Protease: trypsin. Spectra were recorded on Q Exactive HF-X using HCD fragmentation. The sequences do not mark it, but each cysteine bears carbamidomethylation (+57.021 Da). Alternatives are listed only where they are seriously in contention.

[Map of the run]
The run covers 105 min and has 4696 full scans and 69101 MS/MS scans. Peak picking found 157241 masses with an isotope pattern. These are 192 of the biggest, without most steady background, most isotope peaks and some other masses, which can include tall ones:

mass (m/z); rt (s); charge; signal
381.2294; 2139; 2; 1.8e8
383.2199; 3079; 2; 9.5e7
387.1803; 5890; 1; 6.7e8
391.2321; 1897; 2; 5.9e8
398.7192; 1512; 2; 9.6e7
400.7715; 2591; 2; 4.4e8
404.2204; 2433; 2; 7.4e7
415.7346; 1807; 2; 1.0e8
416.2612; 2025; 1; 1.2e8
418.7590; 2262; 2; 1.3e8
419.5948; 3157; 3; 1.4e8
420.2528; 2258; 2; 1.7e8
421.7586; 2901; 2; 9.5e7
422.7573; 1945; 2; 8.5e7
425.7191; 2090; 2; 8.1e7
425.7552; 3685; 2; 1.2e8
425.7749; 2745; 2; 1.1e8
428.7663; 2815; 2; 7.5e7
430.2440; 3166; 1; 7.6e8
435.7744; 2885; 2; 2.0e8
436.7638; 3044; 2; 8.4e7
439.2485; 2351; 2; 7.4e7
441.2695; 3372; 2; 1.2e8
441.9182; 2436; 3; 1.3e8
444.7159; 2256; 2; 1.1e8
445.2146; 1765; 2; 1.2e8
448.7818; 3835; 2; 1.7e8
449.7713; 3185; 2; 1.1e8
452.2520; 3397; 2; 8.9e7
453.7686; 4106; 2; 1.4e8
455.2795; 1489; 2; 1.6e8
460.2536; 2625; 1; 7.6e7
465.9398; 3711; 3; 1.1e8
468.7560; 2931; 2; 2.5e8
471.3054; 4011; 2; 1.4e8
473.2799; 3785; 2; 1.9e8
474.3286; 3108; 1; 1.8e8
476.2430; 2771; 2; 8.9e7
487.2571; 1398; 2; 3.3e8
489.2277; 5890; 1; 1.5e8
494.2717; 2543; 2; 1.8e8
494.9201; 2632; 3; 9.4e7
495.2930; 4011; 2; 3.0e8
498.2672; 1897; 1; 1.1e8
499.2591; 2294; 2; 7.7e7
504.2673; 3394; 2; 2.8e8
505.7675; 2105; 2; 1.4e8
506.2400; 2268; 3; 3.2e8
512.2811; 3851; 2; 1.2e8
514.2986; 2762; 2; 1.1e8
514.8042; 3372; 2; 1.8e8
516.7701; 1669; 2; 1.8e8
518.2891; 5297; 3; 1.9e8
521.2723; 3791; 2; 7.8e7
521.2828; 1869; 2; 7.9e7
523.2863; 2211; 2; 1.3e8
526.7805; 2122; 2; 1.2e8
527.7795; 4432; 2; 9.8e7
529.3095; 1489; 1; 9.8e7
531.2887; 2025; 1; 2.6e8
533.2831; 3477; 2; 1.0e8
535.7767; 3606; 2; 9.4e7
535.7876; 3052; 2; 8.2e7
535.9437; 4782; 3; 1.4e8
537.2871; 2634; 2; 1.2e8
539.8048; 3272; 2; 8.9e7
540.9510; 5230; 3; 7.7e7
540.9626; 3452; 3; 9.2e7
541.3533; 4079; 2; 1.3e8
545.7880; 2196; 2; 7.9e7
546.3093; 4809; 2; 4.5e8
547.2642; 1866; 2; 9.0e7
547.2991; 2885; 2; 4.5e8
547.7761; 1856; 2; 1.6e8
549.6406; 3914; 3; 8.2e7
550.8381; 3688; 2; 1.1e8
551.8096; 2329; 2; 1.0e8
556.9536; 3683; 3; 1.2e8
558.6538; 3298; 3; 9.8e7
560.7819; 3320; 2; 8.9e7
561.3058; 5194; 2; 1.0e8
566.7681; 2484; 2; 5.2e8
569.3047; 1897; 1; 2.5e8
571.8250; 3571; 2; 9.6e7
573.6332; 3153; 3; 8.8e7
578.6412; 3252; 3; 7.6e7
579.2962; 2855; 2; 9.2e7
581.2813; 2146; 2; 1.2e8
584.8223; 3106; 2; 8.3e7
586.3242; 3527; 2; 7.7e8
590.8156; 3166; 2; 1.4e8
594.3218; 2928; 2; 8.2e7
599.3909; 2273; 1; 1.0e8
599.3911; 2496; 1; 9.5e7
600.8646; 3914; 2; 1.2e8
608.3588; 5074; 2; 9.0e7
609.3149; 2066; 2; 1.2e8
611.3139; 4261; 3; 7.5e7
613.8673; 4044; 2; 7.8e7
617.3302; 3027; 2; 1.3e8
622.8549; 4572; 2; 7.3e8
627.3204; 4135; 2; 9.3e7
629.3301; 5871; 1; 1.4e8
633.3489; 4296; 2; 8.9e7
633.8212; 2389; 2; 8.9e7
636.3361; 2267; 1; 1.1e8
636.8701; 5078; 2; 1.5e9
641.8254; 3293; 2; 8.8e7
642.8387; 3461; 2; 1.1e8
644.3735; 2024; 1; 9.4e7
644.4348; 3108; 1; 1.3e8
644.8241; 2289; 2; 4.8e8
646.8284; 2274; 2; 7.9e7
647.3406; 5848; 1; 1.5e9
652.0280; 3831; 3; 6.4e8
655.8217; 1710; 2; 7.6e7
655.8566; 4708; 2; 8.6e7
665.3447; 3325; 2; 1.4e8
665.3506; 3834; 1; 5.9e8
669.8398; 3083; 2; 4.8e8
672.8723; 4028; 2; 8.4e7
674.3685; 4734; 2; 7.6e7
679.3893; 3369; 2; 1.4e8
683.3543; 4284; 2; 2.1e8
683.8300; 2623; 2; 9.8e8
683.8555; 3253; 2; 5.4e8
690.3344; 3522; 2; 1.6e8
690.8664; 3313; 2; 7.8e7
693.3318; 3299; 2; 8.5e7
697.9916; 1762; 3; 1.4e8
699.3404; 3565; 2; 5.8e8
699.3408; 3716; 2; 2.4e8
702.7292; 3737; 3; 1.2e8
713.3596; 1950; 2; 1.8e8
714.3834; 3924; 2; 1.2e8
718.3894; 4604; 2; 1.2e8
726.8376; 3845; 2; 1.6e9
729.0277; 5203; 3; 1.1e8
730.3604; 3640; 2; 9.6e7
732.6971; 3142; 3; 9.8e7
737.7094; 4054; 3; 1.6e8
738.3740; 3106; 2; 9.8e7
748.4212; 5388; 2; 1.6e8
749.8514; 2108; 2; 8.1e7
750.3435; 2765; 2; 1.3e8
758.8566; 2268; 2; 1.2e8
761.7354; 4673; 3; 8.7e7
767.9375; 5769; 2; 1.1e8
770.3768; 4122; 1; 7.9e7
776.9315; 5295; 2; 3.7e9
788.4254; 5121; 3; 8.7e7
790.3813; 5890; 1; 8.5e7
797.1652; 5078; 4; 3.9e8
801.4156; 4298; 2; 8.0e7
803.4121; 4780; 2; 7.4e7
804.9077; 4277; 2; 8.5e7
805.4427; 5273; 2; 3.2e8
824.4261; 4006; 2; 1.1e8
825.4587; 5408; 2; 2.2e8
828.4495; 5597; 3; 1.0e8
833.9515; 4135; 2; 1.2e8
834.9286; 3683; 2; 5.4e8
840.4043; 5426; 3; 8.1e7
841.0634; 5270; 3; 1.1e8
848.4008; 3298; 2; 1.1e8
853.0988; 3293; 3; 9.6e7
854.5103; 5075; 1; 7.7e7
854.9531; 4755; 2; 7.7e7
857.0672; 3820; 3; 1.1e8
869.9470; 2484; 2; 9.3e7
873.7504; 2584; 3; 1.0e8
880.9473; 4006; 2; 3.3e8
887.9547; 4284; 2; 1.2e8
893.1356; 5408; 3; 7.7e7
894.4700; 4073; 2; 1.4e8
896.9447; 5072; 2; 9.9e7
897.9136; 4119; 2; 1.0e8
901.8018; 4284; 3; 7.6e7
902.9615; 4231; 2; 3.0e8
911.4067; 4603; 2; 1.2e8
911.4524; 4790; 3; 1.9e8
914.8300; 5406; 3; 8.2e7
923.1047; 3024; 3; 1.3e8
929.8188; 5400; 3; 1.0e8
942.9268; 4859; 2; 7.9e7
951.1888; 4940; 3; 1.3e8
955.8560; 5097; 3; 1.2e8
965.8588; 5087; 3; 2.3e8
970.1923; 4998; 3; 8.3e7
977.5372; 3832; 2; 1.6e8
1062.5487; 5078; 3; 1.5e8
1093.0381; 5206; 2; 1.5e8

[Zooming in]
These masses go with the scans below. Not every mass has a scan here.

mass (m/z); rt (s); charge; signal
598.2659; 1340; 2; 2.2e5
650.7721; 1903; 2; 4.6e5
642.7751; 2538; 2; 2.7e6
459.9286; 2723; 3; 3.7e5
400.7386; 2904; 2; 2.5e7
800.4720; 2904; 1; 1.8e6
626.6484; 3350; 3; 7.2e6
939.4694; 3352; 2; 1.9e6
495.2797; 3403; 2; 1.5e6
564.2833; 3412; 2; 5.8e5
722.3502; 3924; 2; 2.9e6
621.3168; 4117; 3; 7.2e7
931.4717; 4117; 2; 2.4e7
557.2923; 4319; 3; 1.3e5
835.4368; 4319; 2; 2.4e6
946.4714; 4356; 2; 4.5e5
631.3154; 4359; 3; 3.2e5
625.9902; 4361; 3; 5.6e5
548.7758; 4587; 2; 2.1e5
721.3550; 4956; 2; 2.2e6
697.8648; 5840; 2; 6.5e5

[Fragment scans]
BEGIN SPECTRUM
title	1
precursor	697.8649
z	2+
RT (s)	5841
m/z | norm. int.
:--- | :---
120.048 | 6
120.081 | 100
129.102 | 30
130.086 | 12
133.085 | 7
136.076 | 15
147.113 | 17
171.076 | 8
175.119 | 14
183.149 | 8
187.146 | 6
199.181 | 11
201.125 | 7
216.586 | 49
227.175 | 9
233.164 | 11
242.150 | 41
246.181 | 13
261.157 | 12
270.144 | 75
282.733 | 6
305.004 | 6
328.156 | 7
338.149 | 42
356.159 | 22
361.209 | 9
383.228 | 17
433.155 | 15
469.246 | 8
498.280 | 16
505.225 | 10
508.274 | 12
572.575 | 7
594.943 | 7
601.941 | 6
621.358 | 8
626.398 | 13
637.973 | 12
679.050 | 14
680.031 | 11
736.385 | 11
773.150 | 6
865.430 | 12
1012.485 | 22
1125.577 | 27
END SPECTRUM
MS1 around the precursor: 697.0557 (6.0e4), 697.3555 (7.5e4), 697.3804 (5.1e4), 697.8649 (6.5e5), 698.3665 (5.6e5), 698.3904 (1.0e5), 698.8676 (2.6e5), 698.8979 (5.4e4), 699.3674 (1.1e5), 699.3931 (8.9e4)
Peak annotations:
mz,ion
147.113,y1+ +K
246.181,y2+ +V
361.209,y3+ +D
508.274,y4+ +F
621.358,y5+ +I
736.385,y6+ +D
865.430,y7+ +E
1012.485,y8+ +F
1125.577,y9+ +L
171.076,b2+ +(ac)-AG
270.144,b3+ +V
383.228,b4+ +L
129.102,y1-H2O+
130.086,y1-NH3+
242.150,a3+
233.164,internal LF-CO
261.157,internal LF
505.225,internal LFED
120.081,Imm-F
First choice: (ac)-AGVLFEDIFDVK
How sure: near certain

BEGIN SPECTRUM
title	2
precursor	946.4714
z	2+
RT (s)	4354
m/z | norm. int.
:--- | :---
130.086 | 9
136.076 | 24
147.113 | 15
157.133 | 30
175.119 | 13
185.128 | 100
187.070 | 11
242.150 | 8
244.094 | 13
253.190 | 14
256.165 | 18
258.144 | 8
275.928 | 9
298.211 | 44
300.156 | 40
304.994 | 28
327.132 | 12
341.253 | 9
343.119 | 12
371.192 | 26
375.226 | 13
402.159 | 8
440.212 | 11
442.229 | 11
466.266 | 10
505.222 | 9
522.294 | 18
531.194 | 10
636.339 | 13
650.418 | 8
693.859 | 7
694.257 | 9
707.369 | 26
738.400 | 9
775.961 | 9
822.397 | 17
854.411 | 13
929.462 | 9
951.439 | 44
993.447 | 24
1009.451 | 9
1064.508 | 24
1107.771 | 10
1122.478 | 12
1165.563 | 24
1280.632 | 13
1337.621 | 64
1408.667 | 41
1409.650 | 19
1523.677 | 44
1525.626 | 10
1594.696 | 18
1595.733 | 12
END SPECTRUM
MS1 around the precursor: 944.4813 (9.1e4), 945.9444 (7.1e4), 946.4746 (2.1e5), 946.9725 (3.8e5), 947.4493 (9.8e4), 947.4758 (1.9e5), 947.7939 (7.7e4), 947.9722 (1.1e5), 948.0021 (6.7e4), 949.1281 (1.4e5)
Peak annotations:
mz,ion
147.113,y1+ +K
375.226,y3+ +VE
522.294,y4+ +F
636.339,y5+ +N
707.369,y6+ +A
822.397,y7+ +D
951.439,y8+ +E
1064.508,y9+ +I
1165.563,y10+ +T
1337.621,y12+ +GD
1408.667,y13+ +A
1523.677,y14+ +D
1594.696,y15+ +A
854.411,y16++ +L
185.128,b2+ +LA
298.211,b3+ +L
130.086,y1-NH3+
258.144,y2-H2O+
466.266,b5-H2O+
157.133,a2+
187.070,internal AD
244.094,internal DAG
256.165,internal ALA
300.156,internal LAD
371.192,internal ALAD
First choice: LALADAGDTIEDANFVEK
How sure: near certain

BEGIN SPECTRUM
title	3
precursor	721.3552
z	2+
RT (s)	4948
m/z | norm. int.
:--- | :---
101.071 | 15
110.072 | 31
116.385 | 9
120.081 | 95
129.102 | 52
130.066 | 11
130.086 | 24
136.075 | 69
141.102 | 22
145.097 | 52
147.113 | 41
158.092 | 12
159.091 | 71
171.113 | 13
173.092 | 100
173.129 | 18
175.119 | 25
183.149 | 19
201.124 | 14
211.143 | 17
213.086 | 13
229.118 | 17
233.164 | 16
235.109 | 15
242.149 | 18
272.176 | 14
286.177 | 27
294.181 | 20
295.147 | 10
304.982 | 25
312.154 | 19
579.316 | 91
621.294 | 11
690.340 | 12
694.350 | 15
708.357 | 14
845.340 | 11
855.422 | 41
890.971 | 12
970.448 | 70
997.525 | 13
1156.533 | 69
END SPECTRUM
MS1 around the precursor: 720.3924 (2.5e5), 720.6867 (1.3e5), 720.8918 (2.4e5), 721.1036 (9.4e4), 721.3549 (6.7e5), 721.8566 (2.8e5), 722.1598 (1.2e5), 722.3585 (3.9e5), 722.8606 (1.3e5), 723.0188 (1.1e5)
Peak annotations:
mz,ion
147.113,y1+ +K
294.181,y2+ +F
579.316,y5+ +PTS
708.357,y6+ +E
855.422,y7+ +F
970.448,y8+ +D
1156.533,y9+ +W
173.092,b2+ +TA
286.177,b3+ +L
129.102,y1-H2O+
130.086,y1-NH3+
690.340,y6-H2O+
145.097,a2+
235.109,internal SF
120.081,Imm-F
159.091,Imm-W
First choice: TALWDFEPTSFK
How sure: near certain

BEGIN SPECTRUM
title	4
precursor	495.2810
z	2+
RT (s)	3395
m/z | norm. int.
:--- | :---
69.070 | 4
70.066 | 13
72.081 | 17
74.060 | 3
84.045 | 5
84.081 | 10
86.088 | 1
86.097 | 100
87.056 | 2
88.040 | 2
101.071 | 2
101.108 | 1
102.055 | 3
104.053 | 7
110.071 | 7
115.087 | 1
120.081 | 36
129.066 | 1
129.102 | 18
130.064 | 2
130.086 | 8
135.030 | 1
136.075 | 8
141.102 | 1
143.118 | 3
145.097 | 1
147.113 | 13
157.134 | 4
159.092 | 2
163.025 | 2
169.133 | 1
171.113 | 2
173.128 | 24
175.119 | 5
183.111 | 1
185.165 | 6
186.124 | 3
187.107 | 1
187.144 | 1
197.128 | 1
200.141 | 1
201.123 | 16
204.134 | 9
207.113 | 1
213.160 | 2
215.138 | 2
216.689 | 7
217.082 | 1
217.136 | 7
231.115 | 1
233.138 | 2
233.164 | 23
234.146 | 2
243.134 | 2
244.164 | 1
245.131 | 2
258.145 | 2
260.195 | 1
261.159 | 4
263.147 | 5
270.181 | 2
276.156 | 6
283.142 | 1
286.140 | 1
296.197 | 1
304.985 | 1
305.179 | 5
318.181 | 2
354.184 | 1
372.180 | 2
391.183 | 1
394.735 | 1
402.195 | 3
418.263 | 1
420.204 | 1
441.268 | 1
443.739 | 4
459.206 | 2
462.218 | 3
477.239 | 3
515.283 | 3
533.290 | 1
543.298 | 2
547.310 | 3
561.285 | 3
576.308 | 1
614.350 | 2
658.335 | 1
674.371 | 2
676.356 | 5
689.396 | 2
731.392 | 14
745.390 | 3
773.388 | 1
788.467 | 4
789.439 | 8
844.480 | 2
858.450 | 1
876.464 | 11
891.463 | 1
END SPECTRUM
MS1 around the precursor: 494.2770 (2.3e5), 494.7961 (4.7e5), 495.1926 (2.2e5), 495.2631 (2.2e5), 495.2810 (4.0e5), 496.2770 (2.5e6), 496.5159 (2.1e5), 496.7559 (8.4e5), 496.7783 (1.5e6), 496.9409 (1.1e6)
Peak annotations:
mz,ion
147.113,y1+ +K
234.146,y2+ +S
305.179,y3+ +A
418.263,y4+ +I
547.310,y5+ +E
676.356,y6+ +E
789.439,y7+ +L
876.464,y8+ +S
201.123,b2+ +IS
129.102,y1-H2O+
130.086,y1-NH3+
658.335,y6-H2O+
858.450,y8-H2O+
183.111,b2-H2O+
296.197,b3-H2O+
173.128,a2+
459.206,internal SLEE
84.045,Imm-E-H2O
84.081,Imm-K-NH3
86.097,Imm-L/I
101.108,Imm-K
102.055,Imm-E
First choice: ISLEEIASK
How sure: near certain

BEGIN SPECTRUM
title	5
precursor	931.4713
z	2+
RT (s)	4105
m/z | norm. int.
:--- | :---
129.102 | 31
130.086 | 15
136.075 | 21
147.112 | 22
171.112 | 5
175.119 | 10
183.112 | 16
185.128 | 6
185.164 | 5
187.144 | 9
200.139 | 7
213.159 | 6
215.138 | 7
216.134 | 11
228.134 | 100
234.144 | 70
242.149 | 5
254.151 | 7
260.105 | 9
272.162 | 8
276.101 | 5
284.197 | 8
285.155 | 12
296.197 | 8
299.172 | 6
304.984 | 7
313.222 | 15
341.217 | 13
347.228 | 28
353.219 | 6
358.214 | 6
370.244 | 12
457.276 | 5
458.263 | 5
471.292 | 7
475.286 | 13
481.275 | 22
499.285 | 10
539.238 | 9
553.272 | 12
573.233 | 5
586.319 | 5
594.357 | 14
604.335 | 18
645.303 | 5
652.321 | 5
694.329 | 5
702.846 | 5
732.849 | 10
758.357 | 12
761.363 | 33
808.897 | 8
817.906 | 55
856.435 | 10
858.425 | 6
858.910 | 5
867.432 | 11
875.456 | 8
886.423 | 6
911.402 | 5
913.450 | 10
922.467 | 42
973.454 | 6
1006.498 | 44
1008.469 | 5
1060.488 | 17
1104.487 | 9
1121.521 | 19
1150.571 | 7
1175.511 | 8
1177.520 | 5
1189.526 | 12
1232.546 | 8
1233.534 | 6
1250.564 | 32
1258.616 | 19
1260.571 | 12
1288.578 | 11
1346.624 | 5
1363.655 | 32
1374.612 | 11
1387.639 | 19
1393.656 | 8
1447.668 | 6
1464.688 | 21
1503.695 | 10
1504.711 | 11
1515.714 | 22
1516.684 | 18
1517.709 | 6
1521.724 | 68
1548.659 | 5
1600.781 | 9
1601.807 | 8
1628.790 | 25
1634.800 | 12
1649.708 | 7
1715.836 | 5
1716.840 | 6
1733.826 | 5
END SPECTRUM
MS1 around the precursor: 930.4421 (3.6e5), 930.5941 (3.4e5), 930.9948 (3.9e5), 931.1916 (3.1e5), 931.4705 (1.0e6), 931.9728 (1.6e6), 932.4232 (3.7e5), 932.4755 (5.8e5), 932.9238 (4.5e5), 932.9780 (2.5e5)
Peak annotations:
mz,ion
147.112,y1+ +K
234.144,y2+ +S
347.228,y3+ +L
475.286,y4+ +Q
604.335,y5+ +E
875.456,y7+ +RD
1006.498,y8+ +M
1121.521,y9+ +D
1250.564,y10+ +E
1363.655,y11+ +L
1464.688,y12+ +T
732.849,y12++
1521.724,y13+ +G
761.363,y13++
1634.800,y14+ +L
817.906,y14++
867.432,y15++ +V
228.134,b3+ +AGV
341.217,b4+ +L
499.285,b6+ +GT
856.435,b9+ +LED
1258.616,b12+ +MRD
1387.639,b13+ +E
694.329,b13++
1515.714,b14+ +Q
758.357,b14++
1628.790,b15+ +L
1715.836,b16+ +S
858.425,b16++
129.102,y1-H2O+
130.086,y1-NH3+
216.134,y2-H2O+
457.276,y4-H2O+
458.263,y4-NH3+
586.319,y5-H2O+
1104.487,y9-NH3+
1232.546,y10-H2O+
1233.534,y10-NH3+
1346.624,y11-NH3+
1447.668,y12-NH3+
1503.695,y13-H2O+
808.897,y14-H2O++
1716.840,y15-NH3+
481.275,b6-H2O+
594.357,b7-H2O+
200.139,a3+
313.222,a4+
471.292,a6+
922.467,prec-H2O++
171.112,internal LG
185.164,internal VL-CO
187.144,internal TL-CO
213.159,internal VL
215.138,internal TL
242.149,internal QL
254.151,internal LGT-H2O
272.162,internal LGT
1504.711,y13-H2O+ isotope
First choice: AGVLGTLEDMRDEQLSK
How sure: near certain

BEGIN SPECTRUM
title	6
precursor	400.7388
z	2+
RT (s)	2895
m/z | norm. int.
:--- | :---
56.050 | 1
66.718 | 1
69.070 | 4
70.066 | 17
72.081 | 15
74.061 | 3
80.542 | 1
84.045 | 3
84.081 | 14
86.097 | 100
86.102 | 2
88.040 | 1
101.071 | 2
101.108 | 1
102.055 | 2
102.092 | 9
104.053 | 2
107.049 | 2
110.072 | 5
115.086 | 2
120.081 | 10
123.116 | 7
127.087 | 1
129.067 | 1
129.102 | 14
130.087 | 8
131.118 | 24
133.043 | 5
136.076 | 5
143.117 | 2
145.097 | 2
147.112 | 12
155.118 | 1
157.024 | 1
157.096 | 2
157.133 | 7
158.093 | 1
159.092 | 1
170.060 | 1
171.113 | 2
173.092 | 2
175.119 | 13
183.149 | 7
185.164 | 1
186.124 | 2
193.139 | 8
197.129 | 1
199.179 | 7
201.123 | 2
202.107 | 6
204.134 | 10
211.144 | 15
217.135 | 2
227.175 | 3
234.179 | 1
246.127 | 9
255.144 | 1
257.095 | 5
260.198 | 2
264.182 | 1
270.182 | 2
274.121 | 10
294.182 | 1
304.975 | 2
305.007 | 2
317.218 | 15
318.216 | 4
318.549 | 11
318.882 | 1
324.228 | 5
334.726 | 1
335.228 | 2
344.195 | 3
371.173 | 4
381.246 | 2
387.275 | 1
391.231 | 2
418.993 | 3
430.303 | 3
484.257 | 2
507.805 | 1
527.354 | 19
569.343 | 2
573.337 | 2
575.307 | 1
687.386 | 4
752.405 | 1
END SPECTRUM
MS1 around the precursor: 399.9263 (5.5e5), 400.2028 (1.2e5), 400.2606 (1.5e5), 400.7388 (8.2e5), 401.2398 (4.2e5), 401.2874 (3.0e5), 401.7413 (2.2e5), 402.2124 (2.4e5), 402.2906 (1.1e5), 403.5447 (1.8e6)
Peak annotations:
mz,ion
147.112,y1+ +K
260.198,y2+ +I
317.218,y3+ +G
430.303,y4+ +L
527.354,y5+ +P
264.182,y5++
687.386,y6+ +C
344.195,y6++
274.121,b2+ +LC
371.173,b3+ +P
484.257,b4+ +L
129.102,y1-H2O+
130.087,y1-NH3+
246.127,a2+
143.117,internal LG-CO
171.113,internal LG
183.149,internal PL-CO
211.144,internal PL
381.246,internal PLGI
70.066,Imm-P
84.081,Imm-K-NH3
86.097,Imm-L/I
101.108,Imm-K
133.043,Imm-C(cam)
First choice: LCPLGIK
How sure: very likely

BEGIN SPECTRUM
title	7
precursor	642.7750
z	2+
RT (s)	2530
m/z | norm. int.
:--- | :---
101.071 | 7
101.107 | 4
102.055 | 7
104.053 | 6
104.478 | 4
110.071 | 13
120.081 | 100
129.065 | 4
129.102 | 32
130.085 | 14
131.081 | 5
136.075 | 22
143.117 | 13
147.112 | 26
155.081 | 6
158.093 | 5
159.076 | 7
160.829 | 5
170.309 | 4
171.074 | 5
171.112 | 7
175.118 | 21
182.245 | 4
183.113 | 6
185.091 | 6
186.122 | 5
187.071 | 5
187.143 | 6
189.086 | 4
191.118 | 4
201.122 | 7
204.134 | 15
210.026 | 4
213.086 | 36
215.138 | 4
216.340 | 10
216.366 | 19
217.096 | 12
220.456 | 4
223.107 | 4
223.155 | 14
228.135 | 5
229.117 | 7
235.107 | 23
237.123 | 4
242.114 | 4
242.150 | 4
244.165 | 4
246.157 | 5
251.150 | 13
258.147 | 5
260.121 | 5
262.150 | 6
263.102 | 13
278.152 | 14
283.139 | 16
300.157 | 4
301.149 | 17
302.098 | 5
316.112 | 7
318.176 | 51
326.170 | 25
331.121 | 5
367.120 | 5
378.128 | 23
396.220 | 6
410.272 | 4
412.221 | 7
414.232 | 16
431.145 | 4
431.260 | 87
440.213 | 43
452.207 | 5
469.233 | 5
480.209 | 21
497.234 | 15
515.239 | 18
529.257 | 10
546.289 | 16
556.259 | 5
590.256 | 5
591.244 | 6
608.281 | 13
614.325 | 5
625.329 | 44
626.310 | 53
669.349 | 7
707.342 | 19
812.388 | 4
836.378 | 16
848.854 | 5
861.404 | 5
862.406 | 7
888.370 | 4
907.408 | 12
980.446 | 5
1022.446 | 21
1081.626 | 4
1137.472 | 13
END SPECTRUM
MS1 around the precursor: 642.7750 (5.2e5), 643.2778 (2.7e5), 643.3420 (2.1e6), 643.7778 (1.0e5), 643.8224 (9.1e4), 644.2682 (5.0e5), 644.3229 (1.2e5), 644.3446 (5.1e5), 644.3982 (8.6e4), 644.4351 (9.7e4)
Peak annotations:
mz,ion
147.112,y1+ +K
278.152,y2+ +M
480.209,y4+ +SD
707.342,y6+ +VQ
836.378,y7+ +E
907.408,y8+ +A
1022.446,y9+ +D
1137.472,y10+ +D
263.102,b2+ +FD
378.128,b3+ +D
129.102,y1-H2O+
130.085,y1-NH3+
590.256,y5-H2O+
591.244,y5-NH3+
235.107,a2+
302.098,internal DDA
316.112,internal DAE
331.121,internal QSD
101.071,Imm-Q
101.107,Imm-K
102.055,Imm-E
104.053,Imm-M
120.081,Imm-F
First choice: FDDAEVQSDMK
How sure: near certain

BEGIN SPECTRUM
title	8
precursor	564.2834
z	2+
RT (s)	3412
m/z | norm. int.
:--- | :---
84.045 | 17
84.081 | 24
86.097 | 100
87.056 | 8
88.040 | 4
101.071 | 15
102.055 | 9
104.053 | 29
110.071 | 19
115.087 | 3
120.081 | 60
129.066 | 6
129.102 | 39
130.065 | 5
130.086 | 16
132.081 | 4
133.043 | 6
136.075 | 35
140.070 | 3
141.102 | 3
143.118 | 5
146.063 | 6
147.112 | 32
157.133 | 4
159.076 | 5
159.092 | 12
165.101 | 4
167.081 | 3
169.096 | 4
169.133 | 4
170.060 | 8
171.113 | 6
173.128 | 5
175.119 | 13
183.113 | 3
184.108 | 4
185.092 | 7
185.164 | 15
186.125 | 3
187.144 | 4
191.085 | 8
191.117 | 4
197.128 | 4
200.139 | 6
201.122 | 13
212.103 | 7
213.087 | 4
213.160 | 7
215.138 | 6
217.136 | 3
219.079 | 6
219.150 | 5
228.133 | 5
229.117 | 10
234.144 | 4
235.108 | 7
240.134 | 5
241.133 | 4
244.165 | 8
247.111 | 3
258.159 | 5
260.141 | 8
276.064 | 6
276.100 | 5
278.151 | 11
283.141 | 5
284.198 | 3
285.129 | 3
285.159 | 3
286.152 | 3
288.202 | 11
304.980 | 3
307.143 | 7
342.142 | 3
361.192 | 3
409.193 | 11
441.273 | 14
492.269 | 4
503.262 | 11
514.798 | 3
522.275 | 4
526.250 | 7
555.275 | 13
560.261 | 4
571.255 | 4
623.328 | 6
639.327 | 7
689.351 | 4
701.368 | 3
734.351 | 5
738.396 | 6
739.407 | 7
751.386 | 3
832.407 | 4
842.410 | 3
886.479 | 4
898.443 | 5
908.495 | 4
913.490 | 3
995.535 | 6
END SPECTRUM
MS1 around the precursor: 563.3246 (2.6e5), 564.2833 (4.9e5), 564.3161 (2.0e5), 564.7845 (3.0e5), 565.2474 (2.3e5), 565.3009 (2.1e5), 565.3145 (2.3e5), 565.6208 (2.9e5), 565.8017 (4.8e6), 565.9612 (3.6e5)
Peak annotations:
mz,ion
147.112,y1+ +K
278.151,y2+ +M
409.193,y3+ +M
522.275,y4+ +I
623.328,y5+ +T
751.386,y6+ +Q
898.443,y7+ +F
129.102,y1-H2O+
130.086,y1-NH3+
260.141,y2-H2O+
734.351,y6-NH3+
212.103,b2-H2O+
213.087,b2-NH3+
701.368,b6-H2O+
832.407,b7-H2O+
101.071,a1+
555.275,prec-H2O++
84.045,Imm-Q-NH3
84.081,Imm-K-NH3
86.097,Imm-L/I
104.053,Imm-M
120.081,Imm-F
First choice: QTFQTIMMK
How sure: near certain

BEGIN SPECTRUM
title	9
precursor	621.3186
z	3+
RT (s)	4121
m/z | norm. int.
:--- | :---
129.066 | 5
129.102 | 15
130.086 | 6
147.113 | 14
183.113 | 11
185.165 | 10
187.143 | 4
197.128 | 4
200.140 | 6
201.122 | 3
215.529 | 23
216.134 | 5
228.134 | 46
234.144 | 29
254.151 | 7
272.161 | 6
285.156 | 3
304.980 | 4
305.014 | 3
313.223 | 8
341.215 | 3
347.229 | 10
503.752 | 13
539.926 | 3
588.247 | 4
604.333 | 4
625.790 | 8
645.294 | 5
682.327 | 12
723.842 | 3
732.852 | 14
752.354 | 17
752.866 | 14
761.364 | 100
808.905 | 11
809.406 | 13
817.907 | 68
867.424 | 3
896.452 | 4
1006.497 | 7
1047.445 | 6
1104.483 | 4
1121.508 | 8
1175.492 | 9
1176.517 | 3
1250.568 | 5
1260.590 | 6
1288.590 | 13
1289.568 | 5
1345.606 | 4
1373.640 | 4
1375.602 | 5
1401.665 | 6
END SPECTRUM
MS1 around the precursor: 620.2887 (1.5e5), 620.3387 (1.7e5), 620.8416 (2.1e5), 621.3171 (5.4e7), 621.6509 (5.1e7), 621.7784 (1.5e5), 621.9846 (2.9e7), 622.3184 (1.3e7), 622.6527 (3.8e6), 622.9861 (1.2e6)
The same neutral mass as scan 5, at another charge and at about the same time. Shared peaks include that scan's y3+, y5+, y8+, y9+, y10+, y12++, y13++ and y14++.
Peak annotations:
mz,ion
147.113,y1+ +K
234.144,y2+ +S
347.229,y3+ +L
604.333,y5+ +EQ
1006.497,y8+ +MRD
503.752,y8++
1121.508,y9+ +D
1250.568,y10+ +E
625.790,y10++
682.327,y11++ +L
732.852,y12++ +T
761.364,y13++ +G
817.907,y14++ +L
129.066,b2+ +AG
228.134,b3+ +V
341.215,b4+ +L
129.102,y1-H2O+
130.086,y1-NH3+
216.134,y2-H2O+
1104.483,y9-NH3+
723.842,y12-H2O++
752.354,y13-H2O++
808.905,y14-H2O++
200.140,a3+
313.223,a4+
183.113,internal LS-H2O
201.122,internal LS
254.151,internal LGT-H2O
272.161,internal LGT
809.406,y14-H2O++ isotope
First choice: AGVLGTLEDMRDEQLSK
How sure: near certain

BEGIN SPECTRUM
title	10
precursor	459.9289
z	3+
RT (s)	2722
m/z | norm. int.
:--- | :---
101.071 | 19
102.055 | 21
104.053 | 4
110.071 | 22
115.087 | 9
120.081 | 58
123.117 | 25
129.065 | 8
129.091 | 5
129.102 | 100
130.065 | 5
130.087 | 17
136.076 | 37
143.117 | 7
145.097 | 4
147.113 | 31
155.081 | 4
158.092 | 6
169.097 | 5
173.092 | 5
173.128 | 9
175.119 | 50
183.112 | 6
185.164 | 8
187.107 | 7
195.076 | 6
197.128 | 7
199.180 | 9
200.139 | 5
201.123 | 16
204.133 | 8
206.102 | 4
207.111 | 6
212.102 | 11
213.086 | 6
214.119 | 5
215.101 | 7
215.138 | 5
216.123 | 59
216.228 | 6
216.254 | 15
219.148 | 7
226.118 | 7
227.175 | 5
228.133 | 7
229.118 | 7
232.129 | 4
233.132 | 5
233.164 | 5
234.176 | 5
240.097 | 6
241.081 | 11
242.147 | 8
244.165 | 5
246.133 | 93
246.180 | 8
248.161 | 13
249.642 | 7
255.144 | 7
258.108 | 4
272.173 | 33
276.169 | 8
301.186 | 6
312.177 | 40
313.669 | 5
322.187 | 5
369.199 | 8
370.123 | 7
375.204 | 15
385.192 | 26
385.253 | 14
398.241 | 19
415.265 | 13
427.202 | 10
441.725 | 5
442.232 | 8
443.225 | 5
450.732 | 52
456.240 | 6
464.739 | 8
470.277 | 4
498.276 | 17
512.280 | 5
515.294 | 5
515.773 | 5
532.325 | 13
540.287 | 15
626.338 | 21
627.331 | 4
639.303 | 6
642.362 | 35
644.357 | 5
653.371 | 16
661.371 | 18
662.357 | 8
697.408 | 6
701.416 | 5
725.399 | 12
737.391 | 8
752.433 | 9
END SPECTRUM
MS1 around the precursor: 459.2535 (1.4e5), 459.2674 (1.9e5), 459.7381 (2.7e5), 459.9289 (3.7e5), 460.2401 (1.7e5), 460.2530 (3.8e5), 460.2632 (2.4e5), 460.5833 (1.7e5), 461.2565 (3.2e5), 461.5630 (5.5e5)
Peak annotations:
mz,ion
175.119,y1+ +R
312.177,y2+ +H
427.202,y3+ +D
540.287,y4+ +I
653.371,y5+ +L
752.433,y6+ +V
385.192,b3+ +RNN
498.276,b4+ +L
249.642,b4++
626.338,b5+ +Q
313.669,b5++
725.399,b6+ +V
158.092,y1-NH3+
697.408,a6+
101.071,Imm-Q
110.071,Imm-H
First choice: RNNLQVLIDHR
How sure: near certain

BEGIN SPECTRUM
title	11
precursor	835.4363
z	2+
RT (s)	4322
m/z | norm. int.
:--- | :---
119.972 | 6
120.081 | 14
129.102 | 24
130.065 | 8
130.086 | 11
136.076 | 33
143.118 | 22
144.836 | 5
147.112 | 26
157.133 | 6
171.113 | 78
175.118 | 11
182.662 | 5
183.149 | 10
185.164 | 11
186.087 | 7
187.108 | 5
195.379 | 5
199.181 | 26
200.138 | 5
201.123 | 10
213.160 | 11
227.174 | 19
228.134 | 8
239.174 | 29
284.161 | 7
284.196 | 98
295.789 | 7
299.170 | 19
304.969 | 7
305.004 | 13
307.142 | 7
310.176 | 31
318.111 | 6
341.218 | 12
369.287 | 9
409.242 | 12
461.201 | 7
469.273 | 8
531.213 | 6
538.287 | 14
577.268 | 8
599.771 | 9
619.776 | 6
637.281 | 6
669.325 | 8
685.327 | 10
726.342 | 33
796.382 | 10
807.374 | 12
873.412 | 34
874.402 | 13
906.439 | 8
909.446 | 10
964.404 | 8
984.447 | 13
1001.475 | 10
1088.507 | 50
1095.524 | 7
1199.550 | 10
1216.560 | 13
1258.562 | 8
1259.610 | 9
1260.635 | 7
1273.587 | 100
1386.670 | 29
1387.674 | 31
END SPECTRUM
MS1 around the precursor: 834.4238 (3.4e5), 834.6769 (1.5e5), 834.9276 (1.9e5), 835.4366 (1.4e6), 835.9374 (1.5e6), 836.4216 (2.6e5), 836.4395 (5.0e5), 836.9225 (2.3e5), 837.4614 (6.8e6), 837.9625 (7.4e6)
Peak annotations:
mz,ion
147.112,y1+ +K
310.176,y2+ +Y
409.242,y3+ +V
538.287,y4+ +E
669.325,y5+ +M
726.342,y6+ +G
873.412,y7+ +F
1001.475,y8+ +Q
1088.507,y9+ +S
1216.560,y10+ +Q
1273.587,y11+ +G
1386.670,y12+ +I
171.113,b2+ +VA
284.196,b3+ +I
129.102,y1-H2O+
130.086,y1-NH3+
984.447,y8-NH3+
685.327,y12-NH3++
143.118,a2+
186.087,internal GQ
199.181,internal II-CO
227.174,internal II
299.170,internal IGQ
318.111,internal GME
120.081,Imm-F
136.076,Imm-Y
1387.674,y12+ isotope
First choice: VAIIGQSQFGMEVYK
How sure: near certain

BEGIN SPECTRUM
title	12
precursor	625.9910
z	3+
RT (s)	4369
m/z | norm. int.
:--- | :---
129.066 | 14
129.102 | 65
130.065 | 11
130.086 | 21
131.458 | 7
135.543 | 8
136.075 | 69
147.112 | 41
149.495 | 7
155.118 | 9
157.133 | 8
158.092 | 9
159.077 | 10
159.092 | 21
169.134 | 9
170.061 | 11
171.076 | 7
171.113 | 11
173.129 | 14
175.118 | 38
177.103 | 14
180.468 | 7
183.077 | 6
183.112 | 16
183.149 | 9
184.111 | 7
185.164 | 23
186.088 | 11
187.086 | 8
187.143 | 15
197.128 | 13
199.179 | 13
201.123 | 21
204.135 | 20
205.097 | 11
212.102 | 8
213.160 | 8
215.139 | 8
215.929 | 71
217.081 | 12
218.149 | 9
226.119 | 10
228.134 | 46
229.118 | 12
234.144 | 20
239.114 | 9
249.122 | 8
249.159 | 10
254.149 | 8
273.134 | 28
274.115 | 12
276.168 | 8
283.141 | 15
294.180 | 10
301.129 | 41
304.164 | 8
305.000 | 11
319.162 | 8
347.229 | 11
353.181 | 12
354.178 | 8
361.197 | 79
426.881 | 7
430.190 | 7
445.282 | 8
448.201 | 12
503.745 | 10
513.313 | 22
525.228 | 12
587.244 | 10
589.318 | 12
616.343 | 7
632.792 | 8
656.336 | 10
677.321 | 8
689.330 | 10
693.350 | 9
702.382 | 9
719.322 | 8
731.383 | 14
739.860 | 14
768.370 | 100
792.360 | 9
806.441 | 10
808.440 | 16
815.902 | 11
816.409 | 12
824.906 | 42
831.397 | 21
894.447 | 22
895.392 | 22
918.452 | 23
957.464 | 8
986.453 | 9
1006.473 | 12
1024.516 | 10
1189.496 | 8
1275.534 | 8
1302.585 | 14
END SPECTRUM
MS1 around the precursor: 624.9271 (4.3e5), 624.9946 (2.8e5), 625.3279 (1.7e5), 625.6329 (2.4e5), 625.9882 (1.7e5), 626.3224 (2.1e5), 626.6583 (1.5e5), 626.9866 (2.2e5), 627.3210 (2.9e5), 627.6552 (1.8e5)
Peak annotations:
mz,ion
147.112,y1+ +K
234.144,y2+ +S
347.229,y3+ +L
503.745,y8++
632.792,y10++ +ED(me)
689.330,y11++ +L
739.860,y12++ +T
768.370,y13++ +G
824.906,y14++ +L
129.066,b2+ +AG
228.134,b3+ +V
129.102,y1-H2O+
130.086,y1-NH3+
815.902,y14-H2O++
816.409,y14-NH3++
894.447,y16-NH3++
First choice: AGVLGTLED(me)MRDEQLSK
How sure: toss-up
Other possibilities: AGVLGTLE(me)DMRDEQLSK (long shot); AGVLGTLEDMRD(me)EQLSK (long shot); AGVLGTLEDMRDE(me)QLSK (long shot)

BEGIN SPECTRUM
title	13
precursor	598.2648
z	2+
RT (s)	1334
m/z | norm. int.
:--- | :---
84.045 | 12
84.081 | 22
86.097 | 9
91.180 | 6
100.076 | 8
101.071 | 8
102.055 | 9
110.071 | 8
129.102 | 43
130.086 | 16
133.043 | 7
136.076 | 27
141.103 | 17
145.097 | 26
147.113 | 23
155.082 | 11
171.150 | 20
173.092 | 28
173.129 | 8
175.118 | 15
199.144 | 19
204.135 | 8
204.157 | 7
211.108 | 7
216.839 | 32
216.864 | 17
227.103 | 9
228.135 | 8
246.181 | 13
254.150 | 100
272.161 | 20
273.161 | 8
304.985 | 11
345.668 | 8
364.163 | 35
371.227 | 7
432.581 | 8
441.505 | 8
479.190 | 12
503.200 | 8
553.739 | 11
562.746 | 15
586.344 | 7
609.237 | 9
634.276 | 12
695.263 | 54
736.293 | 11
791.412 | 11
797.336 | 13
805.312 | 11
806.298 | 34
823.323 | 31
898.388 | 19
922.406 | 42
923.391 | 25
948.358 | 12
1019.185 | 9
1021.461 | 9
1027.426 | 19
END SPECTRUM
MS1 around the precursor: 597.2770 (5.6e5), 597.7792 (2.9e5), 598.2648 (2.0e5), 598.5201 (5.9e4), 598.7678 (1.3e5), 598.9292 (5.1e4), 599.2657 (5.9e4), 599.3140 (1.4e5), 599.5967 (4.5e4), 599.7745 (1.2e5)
Peak annotations:
mz,ion
147.113,y1+ +K
204.135,y2+ +G
364.163,y3+ +C
479.190,y4+ +D
695.263,y6+ +SE
923.391,y8+ +VE
173.092,b2+ +AT
272.161,b3+ +V
371.227,b4+ +V
129.102,y1-H2O+
130.086,y1-NH3+
806.298,y7-H2O+
553.739,y10-NH3++
155.082,b2-H2O+
254.150,b3-H2O+
145.097,a2+
84.045,Imm-E-H2O
84.081,Imm-K-NH3
102.055,Imm-E
133.043,Imm-C(cam)
First choice: ATVVESEDCGK picked at isotope +1
How sure: very likely

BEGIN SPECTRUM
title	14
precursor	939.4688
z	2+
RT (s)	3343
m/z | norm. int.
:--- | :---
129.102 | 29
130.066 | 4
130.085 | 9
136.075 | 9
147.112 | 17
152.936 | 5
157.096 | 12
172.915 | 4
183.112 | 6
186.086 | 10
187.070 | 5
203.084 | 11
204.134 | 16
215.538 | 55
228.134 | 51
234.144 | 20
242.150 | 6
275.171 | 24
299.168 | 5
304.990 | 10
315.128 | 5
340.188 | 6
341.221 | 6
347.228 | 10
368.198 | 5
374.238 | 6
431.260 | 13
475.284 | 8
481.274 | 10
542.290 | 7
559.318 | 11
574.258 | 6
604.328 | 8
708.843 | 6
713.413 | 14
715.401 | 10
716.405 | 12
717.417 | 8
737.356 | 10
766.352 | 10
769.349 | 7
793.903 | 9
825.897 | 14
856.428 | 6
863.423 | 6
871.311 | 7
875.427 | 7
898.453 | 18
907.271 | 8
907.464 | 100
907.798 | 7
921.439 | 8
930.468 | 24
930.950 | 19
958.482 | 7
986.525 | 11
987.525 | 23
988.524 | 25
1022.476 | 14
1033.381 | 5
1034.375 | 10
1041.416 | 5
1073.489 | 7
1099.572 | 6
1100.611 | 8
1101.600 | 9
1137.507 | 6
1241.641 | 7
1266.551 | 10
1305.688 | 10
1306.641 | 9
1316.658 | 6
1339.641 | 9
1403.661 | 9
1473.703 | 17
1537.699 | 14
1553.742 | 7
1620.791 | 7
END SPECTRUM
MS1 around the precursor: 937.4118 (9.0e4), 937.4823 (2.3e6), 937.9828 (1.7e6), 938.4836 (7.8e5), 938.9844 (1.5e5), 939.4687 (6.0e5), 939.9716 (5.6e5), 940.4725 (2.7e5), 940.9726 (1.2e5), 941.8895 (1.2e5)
Relative to scan 9, the neutral mass is about 15.99 Da heavier. Shared peaks include that scan's b3+, b4+, y1+, y2+, y3+ and y5+. Moved by the same mass, divided by the ion's charge: that scan's y8+ to 1022.476, y9+ to 1137.507, y10+ to 1266.551, y13++ to 769.349, y14++ to 825.897.
Peak annotations:
mz,ion
147.112,y1+ +K
234.144,y2+ +S
347.228,y3+ +L
475.284,y4+ +Q
604.328,y5+ +E
1022.476,y8+ +M(ox)RD
1137.507,y9+ +D
1266.551,y10+ +E
1537.699,y13+ +GTL
769.349,y13++
825.897,y14++ +L
875.427,y15++ +V
228.134,b3+ +AGV
341.221,b4+ +L
856.428,b9+
1403.661,b13+
766.352,b14++ +Q
129.102,y1-H2O+
130.085,y1-NH3+
958.482,y8-CH4SO+
1473.703,y13-CH4SO+
737.356,y13-CH4SO++
793.903,y14-CH4SO++
481.274,b6-H2O+
1339.641,b13-CH4SO+
907.464,prec-CH4SO++
930.468,prec-H2O++
930.950,prec-NH3++
First choice: AGVLGTLEDM(ox)RDEQLSK
How sure: near certain

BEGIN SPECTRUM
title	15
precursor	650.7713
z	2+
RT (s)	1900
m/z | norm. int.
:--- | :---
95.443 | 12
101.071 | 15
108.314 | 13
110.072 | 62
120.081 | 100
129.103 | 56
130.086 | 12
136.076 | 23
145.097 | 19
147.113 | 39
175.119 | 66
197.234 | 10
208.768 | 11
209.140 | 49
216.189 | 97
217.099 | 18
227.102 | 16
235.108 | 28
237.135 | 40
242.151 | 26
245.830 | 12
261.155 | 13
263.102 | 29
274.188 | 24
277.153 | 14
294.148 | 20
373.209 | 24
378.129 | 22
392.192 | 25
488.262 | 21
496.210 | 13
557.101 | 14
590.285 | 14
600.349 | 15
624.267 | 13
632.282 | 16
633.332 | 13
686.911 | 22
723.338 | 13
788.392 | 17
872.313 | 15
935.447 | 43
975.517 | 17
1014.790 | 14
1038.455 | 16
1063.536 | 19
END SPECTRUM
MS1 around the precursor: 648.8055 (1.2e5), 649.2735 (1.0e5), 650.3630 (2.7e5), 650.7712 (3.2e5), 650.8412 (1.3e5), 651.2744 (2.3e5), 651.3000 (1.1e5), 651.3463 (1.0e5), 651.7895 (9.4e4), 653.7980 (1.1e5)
Compared with scan 7, this peptide measures about 15.99 Da heavier. Recurring here: that scan's b2+, b3+ and y1+. Shifted by that mass: that scan's y2+ to 294.148, y4+ to 496.210, y6+ to 723.338, y9+ to 1038.455.
Peak annotations:
mz,ion
147.113,y1+ +K
294.148,y2+ +M(ox)
496.210,y4+ +SD
624.267,y5+ +Q
723.338,y6+ +V
1038.455,y9+ +DAE
263.102,b2+ +FD
378.129,b3+ +D
129.103,y1-H2O+
130.086,y1-NH3+
235.108,a2+
101.071,Imm-Q
120.081,Imm-F
First choice: FDDAEVQSDM(ox)K
How sure: near certain

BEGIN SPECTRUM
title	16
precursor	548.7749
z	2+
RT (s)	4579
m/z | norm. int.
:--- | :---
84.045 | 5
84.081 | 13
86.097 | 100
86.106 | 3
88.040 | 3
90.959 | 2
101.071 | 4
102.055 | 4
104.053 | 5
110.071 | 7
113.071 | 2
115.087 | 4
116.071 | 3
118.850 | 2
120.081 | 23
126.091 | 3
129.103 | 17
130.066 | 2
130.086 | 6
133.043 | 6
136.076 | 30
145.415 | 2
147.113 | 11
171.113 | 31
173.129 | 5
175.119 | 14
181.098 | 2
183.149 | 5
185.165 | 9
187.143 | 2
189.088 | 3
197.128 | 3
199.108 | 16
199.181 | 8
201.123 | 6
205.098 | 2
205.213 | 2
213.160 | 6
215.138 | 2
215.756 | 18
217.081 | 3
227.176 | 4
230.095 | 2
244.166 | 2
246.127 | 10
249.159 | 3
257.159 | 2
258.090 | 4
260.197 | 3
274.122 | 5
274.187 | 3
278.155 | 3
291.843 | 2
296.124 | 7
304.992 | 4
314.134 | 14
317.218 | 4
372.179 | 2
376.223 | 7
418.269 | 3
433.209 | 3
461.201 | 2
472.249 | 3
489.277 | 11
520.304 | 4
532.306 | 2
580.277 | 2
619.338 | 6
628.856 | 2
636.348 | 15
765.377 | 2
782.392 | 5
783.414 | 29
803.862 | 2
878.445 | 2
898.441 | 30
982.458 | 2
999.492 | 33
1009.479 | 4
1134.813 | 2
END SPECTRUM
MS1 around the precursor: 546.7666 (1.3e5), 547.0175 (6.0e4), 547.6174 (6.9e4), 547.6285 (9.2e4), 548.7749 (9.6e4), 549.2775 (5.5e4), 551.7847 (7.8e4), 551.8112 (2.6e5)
Peak annotations:
mz,ion
175.119,y1+ +R
274.187,y2+ +V
489.277,y4+ +SQ
636.348,y5+ +F
783.414,y6+ +F
898.441,y7+ +D
999.492,y8+ +T
199.108,b2+ +PT
314.134,b3+ +D
461.201,b4+ +F
257.159,y2-NH3+
472.249,y4-NH3+
982.458,y8-NH3+
181.098,b2-H2O+
296.124,b3-H2O+
171.113,a2+
433.209,a4+
84.045,Imm-Q-NH3
88.040,Imm-D
101.071,Imm-Q
120.081,Imm-F
First choice: PTDFFSQVR
How sure: near certain

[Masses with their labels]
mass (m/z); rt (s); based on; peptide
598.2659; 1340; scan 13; ATVVESEDCGK picked at isotope +1
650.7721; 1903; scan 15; FDDAEVQSDM(ox)K
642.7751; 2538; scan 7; FDDAEVQSDMK
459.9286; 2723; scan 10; RNNLQVLIDHR
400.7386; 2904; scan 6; LCPLGIK
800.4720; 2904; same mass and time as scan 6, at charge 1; LCPLGIK
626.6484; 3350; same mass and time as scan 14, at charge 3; AGVLGTLEDM(ox)RDEQLSK
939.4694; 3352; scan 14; AGVLGTLEDM(ox)RDEQLSK
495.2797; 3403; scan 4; ISLEEIASK
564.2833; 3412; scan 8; QTFQTIMMK
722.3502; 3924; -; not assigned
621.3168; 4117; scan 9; AGVLGTLEDMRDEQLSK
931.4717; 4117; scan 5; AGVLGTLEDMRDEQLSK
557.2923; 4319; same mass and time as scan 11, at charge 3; VAIIGQSQFGMEVYK
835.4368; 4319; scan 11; VAIIGQSQFGMEVYK
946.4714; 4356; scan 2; LALADAGDTIEDANFVEK
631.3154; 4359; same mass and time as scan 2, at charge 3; LALADAGDTIEDANFVEK
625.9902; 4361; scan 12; AGVLGTLED(me)MRDEQLSK (only a guess)
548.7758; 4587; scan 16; PTDFFSQVR
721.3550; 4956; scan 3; TALWDFEPTSFK
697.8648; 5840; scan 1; (ac)-AGVLFEDIFDVK